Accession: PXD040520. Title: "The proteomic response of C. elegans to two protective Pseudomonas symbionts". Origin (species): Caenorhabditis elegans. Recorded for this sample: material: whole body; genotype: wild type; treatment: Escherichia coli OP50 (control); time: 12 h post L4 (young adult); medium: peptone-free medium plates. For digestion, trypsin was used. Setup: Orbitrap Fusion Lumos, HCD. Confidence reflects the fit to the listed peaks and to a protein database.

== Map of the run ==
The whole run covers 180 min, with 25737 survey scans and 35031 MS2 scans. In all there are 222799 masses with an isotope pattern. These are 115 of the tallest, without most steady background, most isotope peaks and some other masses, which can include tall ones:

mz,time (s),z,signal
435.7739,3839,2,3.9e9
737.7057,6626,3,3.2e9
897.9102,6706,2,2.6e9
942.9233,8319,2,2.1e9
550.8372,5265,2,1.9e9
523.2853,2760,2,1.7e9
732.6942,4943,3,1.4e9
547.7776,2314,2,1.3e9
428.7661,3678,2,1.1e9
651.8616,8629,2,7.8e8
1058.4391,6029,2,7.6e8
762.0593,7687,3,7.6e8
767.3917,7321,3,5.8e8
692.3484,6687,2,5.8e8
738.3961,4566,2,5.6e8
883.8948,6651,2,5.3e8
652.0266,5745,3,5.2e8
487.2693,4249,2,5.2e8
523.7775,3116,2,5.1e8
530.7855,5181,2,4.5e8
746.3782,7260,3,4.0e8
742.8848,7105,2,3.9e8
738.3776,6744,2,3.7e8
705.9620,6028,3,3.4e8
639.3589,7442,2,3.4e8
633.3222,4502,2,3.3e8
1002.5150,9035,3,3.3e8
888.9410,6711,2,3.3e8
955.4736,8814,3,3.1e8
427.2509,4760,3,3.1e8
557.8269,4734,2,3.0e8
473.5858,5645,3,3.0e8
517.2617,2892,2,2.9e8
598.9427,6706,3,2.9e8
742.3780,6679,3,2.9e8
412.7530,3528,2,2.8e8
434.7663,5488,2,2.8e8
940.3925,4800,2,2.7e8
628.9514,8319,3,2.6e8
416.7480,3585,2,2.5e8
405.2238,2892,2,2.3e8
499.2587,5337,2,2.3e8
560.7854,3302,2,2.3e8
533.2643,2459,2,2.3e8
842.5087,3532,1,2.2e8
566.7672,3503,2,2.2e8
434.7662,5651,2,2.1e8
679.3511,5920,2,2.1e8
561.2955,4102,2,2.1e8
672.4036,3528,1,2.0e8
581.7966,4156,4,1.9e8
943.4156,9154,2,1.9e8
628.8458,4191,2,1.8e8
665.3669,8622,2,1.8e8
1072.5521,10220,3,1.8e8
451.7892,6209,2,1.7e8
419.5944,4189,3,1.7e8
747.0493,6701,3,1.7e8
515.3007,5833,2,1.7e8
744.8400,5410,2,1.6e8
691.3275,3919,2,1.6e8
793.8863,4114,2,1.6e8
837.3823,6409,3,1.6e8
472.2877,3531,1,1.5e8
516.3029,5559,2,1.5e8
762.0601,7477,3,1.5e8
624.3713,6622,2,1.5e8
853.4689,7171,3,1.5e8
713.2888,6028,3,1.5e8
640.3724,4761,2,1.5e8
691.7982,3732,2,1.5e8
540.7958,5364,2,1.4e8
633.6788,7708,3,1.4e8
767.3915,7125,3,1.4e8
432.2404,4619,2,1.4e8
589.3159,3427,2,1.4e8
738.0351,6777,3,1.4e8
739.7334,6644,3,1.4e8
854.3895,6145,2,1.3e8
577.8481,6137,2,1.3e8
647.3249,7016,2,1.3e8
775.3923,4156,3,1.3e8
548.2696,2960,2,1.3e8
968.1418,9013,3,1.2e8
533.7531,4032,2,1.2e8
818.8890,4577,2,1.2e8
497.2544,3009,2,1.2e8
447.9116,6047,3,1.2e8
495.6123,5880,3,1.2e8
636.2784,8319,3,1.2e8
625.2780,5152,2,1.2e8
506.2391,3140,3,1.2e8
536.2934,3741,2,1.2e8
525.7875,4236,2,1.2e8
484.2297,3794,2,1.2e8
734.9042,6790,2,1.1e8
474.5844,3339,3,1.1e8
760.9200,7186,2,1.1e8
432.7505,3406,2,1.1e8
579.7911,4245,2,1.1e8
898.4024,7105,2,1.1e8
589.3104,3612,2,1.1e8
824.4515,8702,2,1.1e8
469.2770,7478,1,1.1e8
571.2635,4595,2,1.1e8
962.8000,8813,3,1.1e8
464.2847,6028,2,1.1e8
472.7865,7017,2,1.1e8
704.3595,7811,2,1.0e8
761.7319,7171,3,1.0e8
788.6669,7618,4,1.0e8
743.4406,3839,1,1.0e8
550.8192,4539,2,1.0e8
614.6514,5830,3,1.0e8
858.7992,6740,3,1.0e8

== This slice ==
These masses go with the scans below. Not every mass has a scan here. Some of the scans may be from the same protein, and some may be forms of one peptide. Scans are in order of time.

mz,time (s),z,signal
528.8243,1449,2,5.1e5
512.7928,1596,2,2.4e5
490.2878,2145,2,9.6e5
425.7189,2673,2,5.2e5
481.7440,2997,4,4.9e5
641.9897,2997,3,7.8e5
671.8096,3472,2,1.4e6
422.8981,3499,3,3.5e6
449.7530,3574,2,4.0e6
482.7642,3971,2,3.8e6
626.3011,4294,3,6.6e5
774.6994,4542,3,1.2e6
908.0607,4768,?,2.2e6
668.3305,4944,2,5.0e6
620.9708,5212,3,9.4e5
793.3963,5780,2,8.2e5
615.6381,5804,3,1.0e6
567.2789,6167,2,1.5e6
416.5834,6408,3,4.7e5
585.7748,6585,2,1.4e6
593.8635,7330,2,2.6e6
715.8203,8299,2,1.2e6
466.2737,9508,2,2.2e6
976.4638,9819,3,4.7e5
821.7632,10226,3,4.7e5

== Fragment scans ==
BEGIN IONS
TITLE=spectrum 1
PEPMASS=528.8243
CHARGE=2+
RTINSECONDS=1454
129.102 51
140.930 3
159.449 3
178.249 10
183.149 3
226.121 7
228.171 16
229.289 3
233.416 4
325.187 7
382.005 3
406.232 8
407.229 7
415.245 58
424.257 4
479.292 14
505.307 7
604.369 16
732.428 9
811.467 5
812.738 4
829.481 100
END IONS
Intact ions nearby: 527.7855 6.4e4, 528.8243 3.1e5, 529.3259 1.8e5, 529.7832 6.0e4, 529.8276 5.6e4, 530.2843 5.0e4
Top hit: VKPQVVTTGK - 99%
Assignments: 129.102 is y1-H2O | 226.121 is internal PQ | 228.171 is b2 | 325.187 is internal PQV | 406.232 is y4 | 415.245 is y8++ | 424.257 is internal PQVV | 479.292 is y9++ | 604.369 is y6 | 732.428 is y7 | 811.467 is y8-H2O | 829.481 is y8

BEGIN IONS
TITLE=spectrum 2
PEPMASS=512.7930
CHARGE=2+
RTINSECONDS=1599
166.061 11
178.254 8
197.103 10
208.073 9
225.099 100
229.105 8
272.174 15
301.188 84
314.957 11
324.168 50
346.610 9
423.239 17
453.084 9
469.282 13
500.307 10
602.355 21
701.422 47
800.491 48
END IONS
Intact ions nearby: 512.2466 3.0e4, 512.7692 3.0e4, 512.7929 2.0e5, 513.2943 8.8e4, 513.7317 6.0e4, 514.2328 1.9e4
Top hit: SHVVVTTPGK - 99%
Assignments: 197.103 is a2 | 225.099 is b2 | 301.188 is y3 | 324.168 is b3 | 423.239 is b4 | 469.282 is y9++ | 602.355 is y6 | 701.422 is y7 | 800.491 is y8

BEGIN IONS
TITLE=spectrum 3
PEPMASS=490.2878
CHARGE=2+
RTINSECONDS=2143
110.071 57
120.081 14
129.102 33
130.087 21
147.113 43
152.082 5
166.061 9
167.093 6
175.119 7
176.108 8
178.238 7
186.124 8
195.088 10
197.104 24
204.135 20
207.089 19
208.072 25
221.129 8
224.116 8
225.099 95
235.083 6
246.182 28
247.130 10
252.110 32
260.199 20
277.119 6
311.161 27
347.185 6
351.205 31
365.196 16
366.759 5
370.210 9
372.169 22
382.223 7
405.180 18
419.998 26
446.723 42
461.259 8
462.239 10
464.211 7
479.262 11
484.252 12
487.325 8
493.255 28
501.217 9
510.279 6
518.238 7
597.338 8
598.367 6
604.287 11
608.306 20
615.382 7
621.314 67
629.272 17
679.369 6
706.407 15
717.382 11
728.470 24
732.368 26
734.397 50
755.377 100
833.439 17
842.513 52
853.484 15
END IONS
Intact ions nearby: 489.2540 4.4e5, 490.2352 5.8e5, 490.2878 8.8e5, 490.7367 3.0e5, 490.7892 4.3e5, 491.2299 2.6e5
Top hit: HNIQQLVK - 99%
Assignments: 110.071 is imm(H) | 129.102 is y1-H2O | 130.087 is y1-NH3 | 147.113 is y1 | 224.116 is a2 | 235.083 is b2-NH3 | 246.182 is y2 | 247.130 is b4++ | 252.110 is b2 | 311.161 is b5++ | 347.185 is b3-H2O | 365.196 is b3 | 370.210 is internal IQQ | 484.252 is internal NIQQ | 487.325 is y4 | 493.255 is b4 | 604.287 is b5-NH3 | 615.382 is y5 | 621.314 is b5 | 706.407 is a6 | 728.470 is y6 | 734.397 is b6 | 842.513 is y7
Another precursor seems to contribute: SHFEQFGK [z=2] - 204.135 is y2 | 225.099 is b2 | 351.205 is y3 | 372.169 is b3 | 479.262 is y4 | 608.306 is y5 | 629.272 is b5 | 755.377 is y6

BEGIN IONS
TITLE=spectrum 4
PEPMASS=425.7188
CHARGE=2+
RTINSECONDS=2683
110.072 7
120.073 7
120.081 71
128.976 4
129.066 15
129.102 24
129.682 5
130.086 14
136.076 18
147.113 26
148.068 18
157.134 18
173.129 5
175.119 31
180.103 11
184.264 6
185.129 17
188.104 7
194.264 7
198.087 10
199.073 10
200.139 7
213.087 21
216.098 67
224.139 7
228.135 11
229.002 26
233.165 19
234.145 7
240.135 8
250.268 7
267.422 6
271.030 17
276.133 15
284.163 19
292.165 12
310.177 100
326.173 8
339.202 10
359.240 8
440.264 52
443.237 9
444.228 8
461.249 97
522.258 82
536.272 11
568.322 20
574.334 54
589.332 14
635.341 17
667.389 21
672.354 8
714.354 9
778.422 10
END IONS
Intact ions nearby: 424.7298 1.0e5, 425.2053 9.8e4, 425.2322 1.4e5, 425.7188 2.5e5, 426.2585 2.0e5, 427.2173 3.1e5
Top hit: TNIPDYK - 60% / anything else - 40%
Assignments: 129.102 is y1-H2O | 130.086 is y1-NH3 | 136.076 is imm(Y) | 147.113 is y1 | 188.104 is a2 | 198.087 is b2-H2O | 199.073 is b2-NH3 | 216.098 is b2 | 292.165 is y2-H2O | 310.177 is y2 | 326.173 is internal IPD | 522.258 is y4 | 635.341 is y5

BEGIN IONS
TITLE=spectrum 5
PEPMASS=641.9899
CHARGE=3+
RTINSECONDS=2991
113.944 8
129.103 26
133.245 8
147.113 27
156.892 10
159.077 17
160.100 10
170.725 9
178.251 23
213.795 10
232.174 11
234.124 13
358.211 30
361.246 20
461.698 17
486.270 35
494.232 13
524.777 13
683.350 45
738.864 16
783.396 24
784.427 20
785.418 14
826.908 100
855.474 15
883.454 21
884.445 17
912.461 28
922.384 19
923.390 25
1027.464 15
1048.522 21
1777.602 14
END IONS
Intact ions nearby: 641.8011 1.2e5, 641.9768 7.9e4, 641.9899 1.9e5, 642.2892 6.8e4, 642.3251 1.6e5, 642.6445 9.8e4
Top hit: TGISAEPIKEDDTEYKK - 90%
Assignments: 129.103 is y1-H2O | 147.113 is y1 | 159.077 is b2 | 683.350 is y11++ | 738.864 is y12-H2O++ | 783.396 is y6 | 826.908 is y14++ | 883.454 is y15++ | 1027.464 is y8

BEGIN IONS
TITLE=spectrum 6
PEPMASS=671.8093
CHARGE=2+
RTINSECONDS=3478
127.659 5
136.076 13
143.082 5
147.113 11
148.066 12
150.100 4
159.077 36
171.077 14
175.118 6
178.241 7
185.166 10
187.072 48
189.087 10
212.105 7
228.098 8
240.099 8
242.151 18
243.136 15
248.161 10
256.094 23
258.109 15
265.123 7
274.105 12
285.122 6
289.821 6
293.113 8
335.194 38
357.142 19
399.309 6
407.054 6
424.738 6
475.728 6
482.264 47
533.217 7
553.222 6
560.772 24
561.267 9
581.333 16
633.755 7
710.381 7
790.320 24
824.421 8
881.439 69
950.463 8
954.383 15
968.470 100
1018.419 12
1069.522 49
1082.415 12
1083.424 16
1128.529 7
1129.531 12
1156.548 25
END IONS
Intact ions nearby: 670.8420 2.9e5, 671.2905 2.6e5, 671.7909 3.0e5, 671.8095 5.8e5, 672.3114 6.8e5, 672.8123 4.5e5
Top hit: DASTSGNEVFSTK - 99%
Assignments: 147.113 is y1 | 159.077 is a2 | 171.077 is internal ST-H2O | 187.072 is b2 | 189.087 is internal ST | 248.161 is y2 | 256.094 is b3-H2O | 274.105 is b3 | 335.194 is y3 | 357.142 is b4-H2O | 475.728 is y9-H2O++ | 482.264 is y4 | 581.333 is y5 | 710.381 is y6 | 824.421 is y7 | 881.439 is y8 | 950.463 is y9-H2O | 968.470 is y9 | 1069.522 is y10 | 1156.548 is y11

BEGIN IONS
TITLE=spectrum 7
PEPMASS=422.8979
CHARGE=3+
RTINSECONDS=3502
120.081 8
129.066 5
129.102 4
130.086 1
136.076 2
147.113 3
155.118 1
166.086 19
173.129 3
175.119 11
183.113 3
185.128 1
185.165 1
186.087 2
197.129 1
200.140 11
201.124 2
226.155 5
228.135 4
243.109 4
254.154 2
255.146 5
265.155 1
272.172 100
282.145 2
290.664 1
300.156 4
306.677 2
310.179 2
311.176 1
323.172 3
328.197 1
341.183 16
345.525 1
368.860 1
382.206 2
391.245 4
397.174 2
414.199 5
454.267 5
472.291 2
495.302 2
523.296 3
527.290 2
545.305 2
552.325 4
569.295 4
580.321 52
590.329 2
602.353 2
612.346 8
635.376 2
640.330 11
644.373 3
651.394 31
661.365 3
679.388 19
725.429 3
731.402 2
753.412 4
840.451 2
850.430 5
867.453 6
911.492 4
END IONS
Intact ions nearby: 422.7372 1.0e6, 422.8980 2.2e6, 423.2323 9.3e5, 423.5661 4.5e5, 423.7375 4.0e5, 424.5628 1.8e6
Top hit: GANIADLPKDPR - 99%
Assignments: 129.066 is b2 | 175.119 is y1 | 243.109 is b3 | 255.146 is y2-NH3 | 272.172 is y2 | 300.156 is internal IAD | 306.677 is y5++ | 341.183 is internal PKD | 414.199 is internal NIAD | 454.267 is internal DLPK | 612.346 is y5 | 725.429 is y6 | 840.451 is y7 | 911.492 is y8

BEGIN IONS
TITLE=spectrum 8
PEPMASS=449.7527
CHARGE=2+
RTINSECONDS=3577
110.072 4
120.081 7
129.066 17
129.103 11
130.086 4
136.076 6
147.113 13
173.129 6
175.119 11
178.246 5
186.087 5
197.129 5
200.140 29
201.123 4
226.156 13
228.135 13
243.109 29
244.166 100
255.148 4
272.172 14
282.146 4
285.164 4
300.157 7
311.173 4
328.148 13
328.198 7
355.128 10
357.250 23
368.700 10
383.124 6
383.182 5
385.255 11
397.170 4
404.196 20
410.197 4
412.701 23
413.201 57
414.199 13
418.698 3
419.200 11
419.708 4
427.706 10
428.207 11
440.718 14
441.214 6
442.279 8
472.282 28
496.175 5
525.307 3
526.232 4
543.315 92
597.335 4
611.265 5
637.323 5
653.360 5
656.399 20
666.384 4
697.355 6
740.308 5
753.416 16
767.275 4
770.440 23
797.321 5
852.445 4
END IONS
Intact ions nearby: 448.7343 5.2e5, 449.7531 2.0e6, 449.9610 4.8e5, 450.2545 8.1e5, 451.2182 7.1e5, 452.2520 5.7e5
Relative to scan 7, the neutral mass is about 368.18 Da lighter. The peaks in common include that scan's b2 and b3. Moved by the same mass: that scan's y5 to 244.166 (y2 here), y6 to 357.250 (y3 here), y7 to 472.282 (y4 here), y8 to 543.315 (y5 here).
Top hit: GANIADLPK - 99%
Assignments: 129.066 is b2 | 129.103 is y1-H2O | 130.086 is y1-NH3 | 147.113 is y1 | 186.087 is internal AN | 200.140 is internal NI-CO | 226.156 is y2-H2O | 228.135 is internal NI | 243.109 is b3 | 244.166 is y2 | 300.157 is internal IAD | 357.250 is y3 | 414.199 is internal NIAD | 472.282 is y4 | 525.307 is y5-H2O | 543.315 is y5 | 656.399 is y6 | 753.416 is y7-NH3 | 770.440 is y7

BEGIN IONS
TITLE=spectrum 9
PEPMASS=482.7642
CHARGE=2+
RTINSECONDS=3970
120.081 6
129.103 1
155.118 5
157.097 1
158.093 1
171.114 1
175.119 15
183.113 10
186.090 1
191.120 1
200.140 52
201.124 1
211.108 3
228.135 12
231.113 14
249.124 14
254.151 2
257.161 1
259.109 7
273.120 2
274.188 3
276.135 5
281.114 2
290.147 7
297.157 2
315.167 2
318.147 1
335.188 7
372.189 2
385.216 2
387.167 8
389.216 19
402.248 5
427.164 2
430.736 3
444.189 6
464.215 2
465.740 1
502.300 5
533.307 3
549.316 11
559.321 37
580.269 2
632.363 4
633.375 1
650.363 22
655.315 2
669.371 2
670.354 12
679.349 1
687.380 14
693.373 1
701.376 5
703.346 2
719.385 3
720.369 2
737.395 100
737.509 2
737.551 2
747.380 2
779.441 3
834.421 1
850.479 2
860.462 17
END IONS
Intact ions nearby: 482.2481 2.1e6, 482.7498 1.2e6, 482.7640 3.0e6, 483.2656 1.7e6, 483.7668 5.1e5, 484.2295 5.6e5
Top hit: NLSTFQVR - 99%
Assignments: 120.081 is imm(F) | 158.093 is y1-NH3 | 175.119 is y1 | 183.113 is internal LS-H2O | 200.140 is a2 | 201.124 is internal LS | 211.108 is b2-NH3 | 228.135 is b2 | 231.113 is internal TF-H2O | 249.124 is internal TF | 257.161 is y2-NH3 | 274.188 is y2 | 276.135 is internal FQ | 297.157 is b3-H2O | 315.167 is b3 | 385.216 is y3-NH3 | 402.248 is y3 | 464.215 is internal STFQ | 549.316 is y4 | 650.363 is y5 | 719.385 is y6-H2O | 720.369 is y6-NH3 | 737.395 is y6 | 850.479 is y7

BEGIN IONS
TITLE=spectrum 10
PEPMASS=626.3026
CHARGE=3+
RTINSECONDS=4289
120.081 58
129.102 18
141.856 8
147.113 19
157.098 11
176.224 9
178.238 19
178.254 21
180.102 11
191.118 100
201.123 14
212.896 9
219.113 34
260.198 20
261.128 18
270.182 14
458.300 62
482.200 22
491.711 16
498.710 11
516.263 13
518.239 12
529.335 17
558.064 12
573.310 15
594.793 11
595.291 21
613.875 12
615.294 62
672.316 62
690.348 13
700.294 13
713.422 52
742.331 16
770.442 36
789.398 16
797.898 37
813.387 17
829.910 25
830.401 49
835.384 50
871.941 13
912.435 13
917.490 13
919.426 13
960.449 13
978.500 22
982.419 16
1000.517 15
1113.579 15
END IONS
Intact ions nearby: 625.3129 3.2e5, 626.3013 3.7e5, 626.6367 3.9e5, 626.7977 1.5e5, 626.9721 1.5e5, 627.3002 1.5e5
Top hit: AFGSAHEIM(+15.99)M(+15.99)GPSAPTLK - 99%
Assignments: 120.081 is imm(F) | 129.102 is y1-H2O | 147.113 is y1 | 191.118 is a2 | 219.113 is b2 | 260.198 is y2 | 458.300 is y4 | 529.335 is y5 | 713.422 is y7 | 770.442 is y8 | 797.898 is y16-CH4SO++ | 813.387 is b8 | 829.910 is y16++ | 917.490 is y9 | 1000.517 is y10-CH4SO

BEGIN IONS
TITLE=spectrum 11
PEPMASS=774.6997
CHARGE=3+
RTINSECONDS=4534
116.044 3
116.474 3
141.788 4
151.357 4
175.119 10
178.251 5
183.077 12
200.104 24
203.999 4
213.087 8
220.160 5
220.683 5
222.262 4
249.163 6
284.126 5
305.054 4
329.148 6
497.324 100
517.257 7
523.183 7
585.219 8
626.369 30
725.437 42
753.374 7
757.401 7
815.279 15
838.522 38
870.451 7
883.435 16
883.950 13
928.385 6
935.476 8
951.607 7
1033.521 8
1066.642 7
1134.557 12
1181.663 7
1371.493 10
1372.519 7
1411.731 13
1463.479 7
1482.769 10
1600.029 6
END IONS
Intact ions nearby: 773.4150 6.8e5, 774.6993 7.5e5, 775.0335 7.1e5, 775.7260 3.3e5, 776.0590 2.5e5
Top hit: AQEGGNPDAADDDDIIVEPPKR - 99%
Assignments: 175.119 is y1 | 183.077 is b2-NH3 | 200.104 is b2 | 213.087 is internal PD | 249.163 is y4++ | 284.126 is internal PDA | 329.148 is b3 | 497.324 is y4 | 585.219 is internal PDAADD | 626.369 is y5 | 725.437 is y6 | 838.522 is y7 | 883.435 is y16++ | 951.607 is y8 | 1066.642 is y9 | 1181.663 is y10 | 1371.493 is b14 | 1411.731 is y12 | 1482.769 is y13

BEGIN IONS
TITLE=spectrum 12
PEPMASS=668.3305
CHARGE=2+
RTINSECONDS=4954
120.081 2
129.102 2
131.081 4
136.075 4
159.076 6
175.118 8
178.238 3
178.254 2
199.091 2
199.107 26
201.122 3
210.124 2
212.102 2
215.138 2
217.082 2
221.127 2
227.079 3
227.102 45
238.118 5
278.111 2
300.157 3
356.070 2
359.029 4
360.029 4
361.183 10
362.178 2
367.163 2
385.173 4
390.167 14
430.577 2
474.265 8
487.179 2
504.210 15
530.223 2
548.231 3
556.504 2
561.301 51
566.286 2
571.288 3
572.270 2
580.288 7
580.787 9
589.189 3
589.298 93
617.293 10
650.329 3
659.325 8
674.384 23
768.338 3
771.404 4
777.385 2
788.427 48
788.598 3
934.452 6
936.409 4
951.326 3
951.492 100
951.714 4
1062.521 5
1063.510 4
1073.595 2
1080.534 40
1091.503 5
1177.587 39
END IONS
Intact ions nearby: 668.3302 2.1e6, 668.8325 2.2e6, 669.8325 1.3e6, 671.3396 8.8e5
Top hit: no reliable match

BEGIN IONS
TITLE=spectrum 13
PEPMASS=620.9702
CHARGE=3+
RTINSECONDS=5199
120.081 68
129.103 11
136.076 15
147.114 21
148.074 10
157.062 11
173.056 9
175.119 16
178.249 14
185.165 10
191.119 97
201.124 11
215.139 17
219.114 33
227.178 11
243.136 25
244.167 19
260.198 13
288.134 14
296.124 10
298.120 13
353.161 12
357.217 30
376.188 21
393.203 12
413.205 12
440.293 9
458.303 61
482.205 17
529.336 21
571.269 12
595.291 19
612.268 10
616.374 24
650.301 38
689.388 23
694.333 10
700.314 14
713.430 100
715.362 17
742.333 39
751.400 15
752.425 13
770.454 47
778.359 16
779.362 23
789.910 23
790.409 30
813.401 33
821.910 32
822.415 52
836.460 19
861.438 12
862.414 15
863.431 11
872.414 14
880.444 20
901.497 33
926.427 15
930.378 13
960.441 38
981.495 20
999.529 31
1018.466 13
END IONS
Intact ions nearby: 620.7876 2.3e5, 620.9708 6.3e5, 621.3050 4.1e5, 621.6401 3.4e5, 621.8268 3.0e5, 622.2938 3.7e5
Compared with scan 10, this peptide measures about 16.00 Da lighter. Shared peaks include scan 10's b2, b8, y1, y2, y4, y5, y7 and y8. Shifted by that mass, divided by the ion's charge: that scan's y9 to 901.497, y16++ to 821.910.
Top hit: AFGSAHEIM(+15.99)MGPSAPTLK - 98%
Assignments: 120.081 is imm(F) | 129.103 is y1-H2O | 147.114 is y1 | 191.119 is a2 | 219.114 is b2 | 243.136 is internal EI | 260.198 is y2 | 353.161 is internal GSAH | 357.217 is y7++ | 440.293 is y4-H2O | 458.303 is y4 | 529.336 is y5 | 571.269 is b6 | 616.374 is y6 | 700.314 is b7 | 713.430 is y7 | 770.454 is y8 | 789.910 is y16-CH4SO++ | 790.409 is y16-CH4SO++ isotope | 813.401 is b8 | 821.910 is y16++ | 822.415 is y16++ isotope | 901.497 is y9 | 960.441 is b9

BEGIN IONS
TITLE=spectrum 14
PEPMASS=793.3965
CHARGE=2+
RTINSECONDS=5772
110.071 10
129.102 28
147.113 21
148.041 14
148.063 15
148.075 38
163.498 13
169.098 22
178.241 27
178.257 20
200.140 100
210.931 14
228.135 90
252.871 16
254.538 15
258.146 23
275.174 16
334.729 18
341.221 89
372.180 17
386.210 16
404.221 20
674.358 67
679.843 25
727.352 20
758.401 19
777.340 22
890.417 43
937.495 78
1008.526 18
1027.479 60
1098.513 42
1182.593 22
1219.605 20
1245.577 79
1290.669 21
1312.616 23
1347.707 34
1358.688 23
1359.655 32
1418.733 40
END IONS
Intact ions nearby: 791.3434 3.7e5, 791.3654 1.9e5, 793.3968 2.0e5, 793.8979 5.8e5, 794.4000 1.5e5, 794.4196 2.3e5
Top hit: NLLFAHLEEDEQK - 99%
Assignments: 110.071 is imm(H) | 129.102 is y1-H2O | 147.113 is y1 | 200.140 is a2 | 228.135 is b2 | 258.146 is y2-NH3 | 275.174 is y2 | 341.221 is b3 | 372.180 is internal LEE | 386.210 is y3-H2O | 404.221 is y3 | 679.843 is y11++ | 777.340 is y6 | 890.417 is y7 | 1027.479 is y8 | 1098.513 is y9 | 1182.593 is b10 | 1245.577 is y10 | 1358.688 is y11

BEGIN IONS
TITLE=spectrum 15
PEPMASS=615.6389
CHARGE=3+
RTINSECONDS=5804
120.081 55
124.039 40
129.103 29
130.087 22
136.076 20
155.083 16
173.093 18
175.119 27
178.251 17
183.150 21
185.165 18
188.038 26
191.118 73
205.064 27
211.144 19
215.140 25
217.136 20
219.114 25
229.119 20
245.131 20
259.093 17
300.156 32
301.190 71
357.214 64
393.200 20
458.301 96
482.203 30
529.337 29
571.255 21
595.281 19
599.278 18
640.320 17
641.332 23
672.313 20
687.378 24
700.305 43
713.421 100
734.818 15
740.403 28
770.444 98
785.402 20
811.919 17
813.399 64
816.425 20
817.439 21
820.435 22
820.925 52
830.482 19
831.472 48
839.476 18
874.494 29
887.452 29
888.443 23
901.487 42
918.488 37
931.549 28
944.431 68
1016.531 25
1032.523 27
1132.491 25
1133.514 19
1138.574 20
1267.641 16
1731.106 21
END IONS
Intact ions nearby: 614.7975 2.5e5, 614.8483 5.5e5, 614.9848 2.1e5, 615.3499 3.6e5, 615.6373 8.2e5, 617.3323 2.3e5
Compared with scan 13, this peptide measures about 15.99 Da lighter. The peaks in common include that scan's b7, b8, y4, y5, y7, y7++, y8 and y9. Shifted by that mass: that scan's b9 to 944.431.
Top hit: AFGSAHEIMMGPSAPTLK - 99%
Assignments: 120.081 is imm(F) | 129.103 is y1-H2O | 130.087 is y1-NH3 | 155.083 is internal GP | 191.118 is a2 | 215.140 is internal TL | 217.136 is internal IM-CO | 219.114 is b2 | 245.131 is internal IM | 357.214 is y7++ | 458.301 is y4 | 529.337 is y5 | 571.255 is b6 | 672.313 is a7 | 700.305 is b7 | 713.421 is y7 | 770.444 is y8 | 785.402 is y15++ | 813.399 is b8 | 887.452 is y17++ | 901.487 is y9 | 944.431 is b9 | 1032.523 is y10 | 1132.491 is b11

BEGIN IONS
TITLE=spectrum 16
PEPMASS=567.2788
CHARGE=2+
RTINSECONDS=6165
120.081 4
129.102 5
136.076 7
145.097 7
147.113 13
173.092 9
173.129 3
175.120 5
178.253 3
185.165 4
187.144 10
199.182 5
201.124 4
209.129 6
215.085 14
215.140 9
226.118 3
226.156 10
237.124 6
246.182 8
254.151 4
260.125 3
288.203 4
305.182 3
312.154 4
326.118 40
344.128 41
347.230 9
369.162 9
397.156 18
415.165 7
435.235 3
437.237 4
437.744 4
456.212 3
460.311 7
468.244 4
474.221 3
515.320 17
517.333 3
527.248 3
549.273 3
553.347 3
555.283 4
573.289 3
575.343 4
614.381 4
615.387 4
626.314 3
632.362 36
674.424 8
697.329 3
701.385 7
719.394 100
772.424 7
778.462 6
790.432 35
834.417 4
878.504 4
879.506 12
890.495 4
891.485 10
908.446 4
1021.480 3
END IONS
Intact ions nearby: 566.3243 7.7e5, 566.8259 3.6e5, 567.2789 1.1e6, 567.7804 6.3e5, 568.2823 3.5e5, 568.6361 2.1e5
Top hit: C(+39.99)VTASGDLTVK - 75% / anything else - 25%
Assignments: 129.102 is y1-H2O | 145.097 is internal TA-CO | 147.113 is y1 | 173.092 is internal TA | 173.129 is internal VT-CO | 187.144 is internal LT-CO | 201.124 is internal VT | 215.085 is a2 | 215.140 is internal LT | 246.182 is y2 | 260.125 is internal TAS | 326.118 is b3-H2O | 344.128 is b3 | 347.230 is y3 | 397.156 is b4-H2O | 415.165 is b4 | 437.237 is y9-H2O++ | 460.311 is y4 | 575.343 is y5 | 632.362 is y6 | 701.385 is y7-H2O | 719.394 is y7 | 772.424 is y8-H2O | 790.432 is y8 | 891.485 is y9

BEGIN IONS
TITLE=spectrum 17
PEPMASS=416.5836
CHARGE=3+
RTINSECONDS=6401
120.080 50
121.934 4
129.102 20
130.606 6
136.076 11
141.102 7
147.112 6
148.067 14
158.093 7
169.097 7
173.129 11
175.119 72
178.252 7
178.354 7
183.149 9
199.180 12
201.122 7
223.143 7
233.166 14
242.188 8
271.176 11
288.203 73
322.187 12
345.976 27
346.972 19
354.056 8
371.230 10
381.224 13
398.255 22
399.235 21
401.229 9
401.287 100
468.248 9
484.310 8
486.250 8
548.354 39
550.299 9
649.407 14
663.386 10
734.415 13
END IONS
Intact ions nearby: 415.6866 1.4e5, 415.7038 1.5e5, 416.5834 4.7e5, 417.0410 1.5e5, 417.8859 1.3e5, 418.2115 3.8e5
Top hit: IKELDTFLLR - 99%
Assignments: 120.080 is imm(F) | 158.093 is y1-NH3 | 175.119 is y1 | 242.188 is b2 | 271.176 is y2-NH3 | 288.203 is y2 | 371.230 is b3 | 401.287 is y3 | 484.310 is b4 | 548.354 is y4 | 649.407 is y5

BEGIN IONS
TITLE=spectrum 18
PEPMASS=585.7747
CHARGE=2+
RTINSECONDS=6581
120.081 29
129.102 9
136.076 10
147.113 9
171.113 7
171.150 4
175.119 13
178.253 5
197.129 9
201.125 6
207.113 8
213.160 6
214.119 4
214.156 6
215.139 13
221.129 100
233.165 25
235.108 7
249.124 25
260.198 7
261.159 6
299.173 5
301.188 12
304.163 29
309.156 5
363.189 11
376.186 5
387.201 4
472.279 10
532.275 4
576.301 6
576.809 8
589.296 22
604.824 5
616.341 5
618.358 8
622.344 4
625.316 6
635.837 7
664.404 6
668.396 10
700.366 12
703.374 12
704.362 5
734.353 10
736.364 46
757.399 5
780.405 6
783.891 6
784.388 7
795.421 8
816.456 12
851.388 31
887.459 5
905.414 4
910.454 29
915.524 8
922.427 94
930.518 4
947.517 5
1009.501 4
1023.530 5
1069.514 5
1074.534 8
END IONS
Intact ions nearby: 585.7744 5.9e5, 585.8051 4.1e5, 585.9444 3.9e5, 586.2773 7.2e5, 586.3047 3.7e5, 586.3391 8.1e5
Top hit: TFADFGLDER - 99%
Assignments: 120.081 is imm(F) | 171.113 is internal GL | 175.119 is y1 | 221.129 is a2 | 249.124 is b2 | 304.163 is y2 | 532.275 is y4 | 589.296 is y5 | 734.353 is b7-H2O | 736.364 is y6 | 851.388 is y7 | 922.427 is y8

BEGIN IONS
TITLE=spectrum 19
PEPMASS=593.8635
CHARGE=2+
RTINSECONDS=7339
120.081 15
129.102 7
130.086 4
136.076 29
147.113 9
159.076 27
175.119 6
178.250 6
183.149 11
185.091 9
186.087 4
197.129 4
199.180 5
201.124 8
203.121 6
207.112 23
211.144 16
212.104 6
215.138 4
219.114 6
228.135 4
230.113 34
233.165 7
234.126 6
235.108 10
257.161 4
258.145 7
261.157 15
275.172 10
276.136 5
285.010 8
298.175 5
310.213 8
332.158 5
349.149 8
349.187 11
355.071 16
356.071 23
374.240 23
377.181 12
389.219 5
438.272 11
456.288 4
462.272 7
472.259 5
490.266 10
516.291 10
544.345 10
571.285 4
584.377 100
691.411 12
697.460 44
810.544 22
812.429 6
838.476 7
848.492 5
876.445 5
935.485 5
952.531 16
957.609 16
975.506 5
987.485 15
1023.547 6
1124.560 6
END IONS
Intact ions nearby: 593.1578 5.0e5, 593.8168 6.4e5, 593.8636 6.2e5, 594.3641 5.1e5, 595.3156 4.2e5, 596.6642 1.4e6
Top hit: TGAFLIPLVQK - 99%
Assignments: 120.081 is imm(F) | 129.102 is y1-H2O | 130.086 is y1-NH3 | 147.113 is y1 | 159.076 is b2 | 183.149 is internal IP-CO | 211.144 is internal IP | 212.104 is b3-H2O | 219.114 is internal AF | 228.135 is internal VQ | 230.113 is b3 | 233.165 is internal FL-CO | 257.161 is y2-H2O | 258.145 is y2-NH3 | 261.157 is internal FL | 275.172 is y2 | 276.136 is internal GAF | 310.213 is internal PLV | 349.187 is a4 | 374.240 is y3 | 377.181 is b4 | 389.219 is internal GAFL | 438.272 is internal PLVQ | 462.272 is a5 | 472.259 is b5-H2O | 490.266 is b5 | 584.377 is y5 | 697.460 is y6 | 810.544 is y7 | 957.609 is y8

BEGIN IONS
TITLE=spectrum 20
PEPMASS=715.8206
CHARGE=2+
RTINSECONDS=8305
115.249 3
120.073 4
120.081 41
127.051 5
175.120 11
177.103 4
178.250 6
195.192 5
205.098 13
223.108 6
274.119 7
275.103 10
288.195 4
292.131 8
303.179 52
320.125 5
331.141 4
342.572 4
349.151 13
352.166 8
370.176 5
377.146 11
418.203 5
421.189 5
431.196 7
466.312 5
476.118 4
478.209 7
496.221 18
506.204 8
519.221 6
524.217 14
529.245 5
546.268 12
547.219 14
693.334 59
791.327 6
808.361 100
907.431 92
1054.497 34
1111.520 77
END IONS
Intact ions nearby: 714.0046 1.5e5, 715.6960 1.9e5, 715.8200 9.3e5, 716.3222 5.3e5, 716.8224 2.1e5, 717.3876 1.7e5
Top hit: N(+0.98)GFGFVDFQDQR - 98%
Assignments: 120.081 is imm(F) | 175.120 is y1 | 177.103 is internal GF-CO | 205.098 is internal GF | 292.131 is a3 | 303.179 is y2 | 320.125 is b3 | 349.151 is a4 | 352.166 is internal FGF | 377.146 is b4 | 418.203 is y3 | 496.221 is a5 | 506.204 is b5-H2O | 519.221 is internal FQDQ | 524.217 is b5 | 546.268 is y4 | 693.334 is y5 | 808.361 is y6 | 907.431 is y7 | 1054.497 is y8 | 1111.520 is y9

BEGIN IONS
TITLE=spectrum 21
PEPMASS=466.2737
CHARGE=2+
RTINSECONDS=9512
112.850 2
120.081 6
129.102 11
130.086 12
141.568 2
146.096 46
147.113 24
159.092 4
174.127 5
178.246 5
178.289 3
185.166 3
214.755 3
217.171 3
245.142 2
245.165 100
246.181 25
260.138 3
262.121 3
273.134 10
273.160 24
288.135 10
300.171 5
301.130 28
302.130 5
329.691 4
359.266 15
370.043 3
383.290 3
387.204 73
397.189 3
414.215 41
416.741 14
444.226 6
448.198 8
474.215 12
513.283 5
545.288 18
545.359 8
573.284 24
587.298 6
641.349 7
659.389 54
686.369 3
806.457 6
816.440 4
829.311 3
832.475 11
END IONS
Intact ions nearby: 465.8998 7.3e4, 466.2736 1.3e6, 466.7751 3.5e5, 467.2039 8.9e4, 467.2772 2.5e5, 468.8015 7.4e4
Top hit: not identified

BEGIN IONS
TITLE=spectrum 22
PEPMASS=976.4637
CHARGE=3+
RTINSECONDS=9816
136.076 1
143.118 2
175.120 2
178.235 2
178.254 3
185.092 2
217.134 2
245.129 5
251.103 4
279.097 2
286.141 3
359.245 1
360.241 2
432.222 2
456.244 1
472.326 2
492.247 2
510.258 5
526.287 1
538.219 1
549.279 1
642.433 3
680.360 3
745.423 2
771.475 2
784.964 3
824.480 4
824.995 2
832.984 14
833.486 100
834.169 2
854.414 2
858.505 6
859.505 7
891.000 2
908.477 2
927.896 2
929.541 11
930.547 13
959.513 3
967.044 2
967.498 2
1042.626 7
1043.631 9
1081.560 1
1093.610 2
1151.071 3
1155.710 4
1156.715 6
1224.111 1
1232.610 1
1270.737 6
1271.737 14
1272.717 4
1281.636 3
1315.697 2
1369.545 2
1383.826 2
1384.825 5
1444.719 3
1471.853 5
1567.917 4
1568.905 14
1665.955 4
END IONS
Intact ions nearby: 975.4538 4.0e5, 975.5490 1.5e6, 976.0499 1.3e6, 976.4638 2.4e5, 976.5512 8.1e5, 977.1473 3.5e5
Top hit: unknown
Several fragments fit a peptide of similar m/z: GIDPPSLDLLASEGILALR [z=2] - 175.120 is y1 | 286.141 is b3 | 472.326 is y4 | 642.433 is y6 | 680.360 is b7 | 771.475 is y7 | 858.505 is y8 | 908.477 is b9 | 929.541 is y9 | 1042.626 is y10 | 1155.710 is y11 | 1270.737 is y12 | 1383.826 is y13

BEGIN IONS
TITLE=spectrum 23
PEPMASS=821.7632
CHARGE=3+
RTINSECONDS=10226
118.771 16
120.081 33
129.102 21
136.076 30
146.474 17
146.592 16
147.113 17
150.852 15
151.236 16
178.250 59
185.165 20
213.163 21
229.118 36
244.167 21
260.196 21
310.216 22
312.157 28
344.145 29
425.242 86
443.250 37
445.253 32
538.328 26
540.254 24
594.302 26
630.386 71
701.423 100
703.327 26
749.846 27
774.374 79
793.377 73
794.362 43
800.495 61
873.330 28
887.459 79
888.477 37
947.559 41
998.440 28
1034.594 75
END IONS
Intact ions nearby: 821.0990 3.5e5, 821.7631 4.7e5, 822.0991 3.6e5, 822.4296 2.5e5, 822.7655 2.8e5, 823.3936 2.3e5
Top hit: IAIM(+15.99)VDDIIDDAQSFVAAAEVLK - 90%
Assignments: 120.081 is imm(F) | 129.102 is y1-H2O | 147.113 is y1 | 229.118 is internal DI | 260.196 is y2 | 344.145 is internal DDI | 445.253 is b4 | 630.386 is y6 | 701.423 is y7 | 774.374 is b7 | 800.495 is y8 | 887.459 is b8 | 947.559 is y9 | 1034.594 is y10

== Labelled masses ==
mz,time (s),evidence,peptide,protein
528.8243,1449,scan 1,VKPQVVTTGK,ahsa-1
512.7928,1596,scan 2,SHVVVTTPGK,C24H12.4
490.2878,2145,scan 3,HNIQQLVK,kin-2
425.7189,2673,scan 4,TNIPDYK (uncertain),"Ribose-phosphate pyrophosphokinase N-terminal domain-containing protein (Q23166), if the peptide is right"
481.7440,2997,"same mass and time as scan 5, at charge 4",TGISAEPIKEDDTEYKK,kin-2
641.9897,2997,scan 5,TGISAEPIKEDDTEYKK,kin-2
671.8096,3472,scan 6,DASTSGNEVFSTK,ahsa-1
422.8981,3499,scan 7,GANIADLPKDPR,grd-14
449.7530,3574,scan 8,GANIADLPK,grd-14
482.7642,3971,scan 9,NLSTFQVR,eif-3.I
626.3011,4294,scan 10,AFGSAHEIM(+15.99)M(+15.99)GPSAPTLK,grd-14
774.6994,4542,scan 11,AQEGGNPDAADDDDIIVEPPKR,kin-2
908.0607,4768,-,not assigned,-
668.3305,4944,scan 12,not assigned,-
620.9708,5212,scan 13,AFGSAHEIM(+15.99)MGPSAPTLK,grd-14
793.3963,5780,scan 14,NLLFAHLEEDEQK,kin-2
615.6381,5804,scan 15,AFGSAHEIMMGPSAPTLK,grd-14
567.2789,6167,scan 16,C(+39.99)VTASGDLTVK (uncertain),"eif-3.I, if the peptide is right"
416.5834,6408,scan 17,IKELDTFLLR,C24H12.4
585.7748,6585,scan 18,TFADFGLDER,C24H12.4
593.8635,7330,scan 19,TGAFLIPLVQK,C24H12.4
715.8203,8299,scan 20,N(+0.98)GFGFVDFQDQR,rsp-2
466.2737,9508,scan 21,not assigned,-
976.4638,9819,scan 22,not assigned,-
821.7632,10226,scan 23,IAIM(+15.99)VDDIIDDAQSFVAAAEVLK,Ribose-phosphate pyrophosphokinase N-terminal domain-containing protein (Q23166)

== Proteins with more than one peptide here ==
- Scans 1 and 6: 2 peptides of Activator of Hsp90 ATPase AHSA1-like N-terminal domain-containing protein (ahsa-1, Q93168). These scans cover residues 172-181 and 199-211 of its 342 residues.
- Scans 2, 17, 18 and 19: 4 peptides of RNA helicase (C24H12.4, O17157). These scans cover residues 90-99, 140-150, 214-223 and 510-519 of its 634 residues.
- Scans 3, 5, 11 and 14: 4 peptides of cAMP-dependent protein kinase regulatory subunit (kin-2, P30625). These scans cover residues 20-27, 57-78, 84-100 and 120-132 of its 366 residues.
- Scans 7, 8, 10, 13 and 15: 3 peptides of GRounDhog (Hedgehog-like family) (grd-14, O02153). These scans cover residues 74-91 and 141-152 of its 154 residues.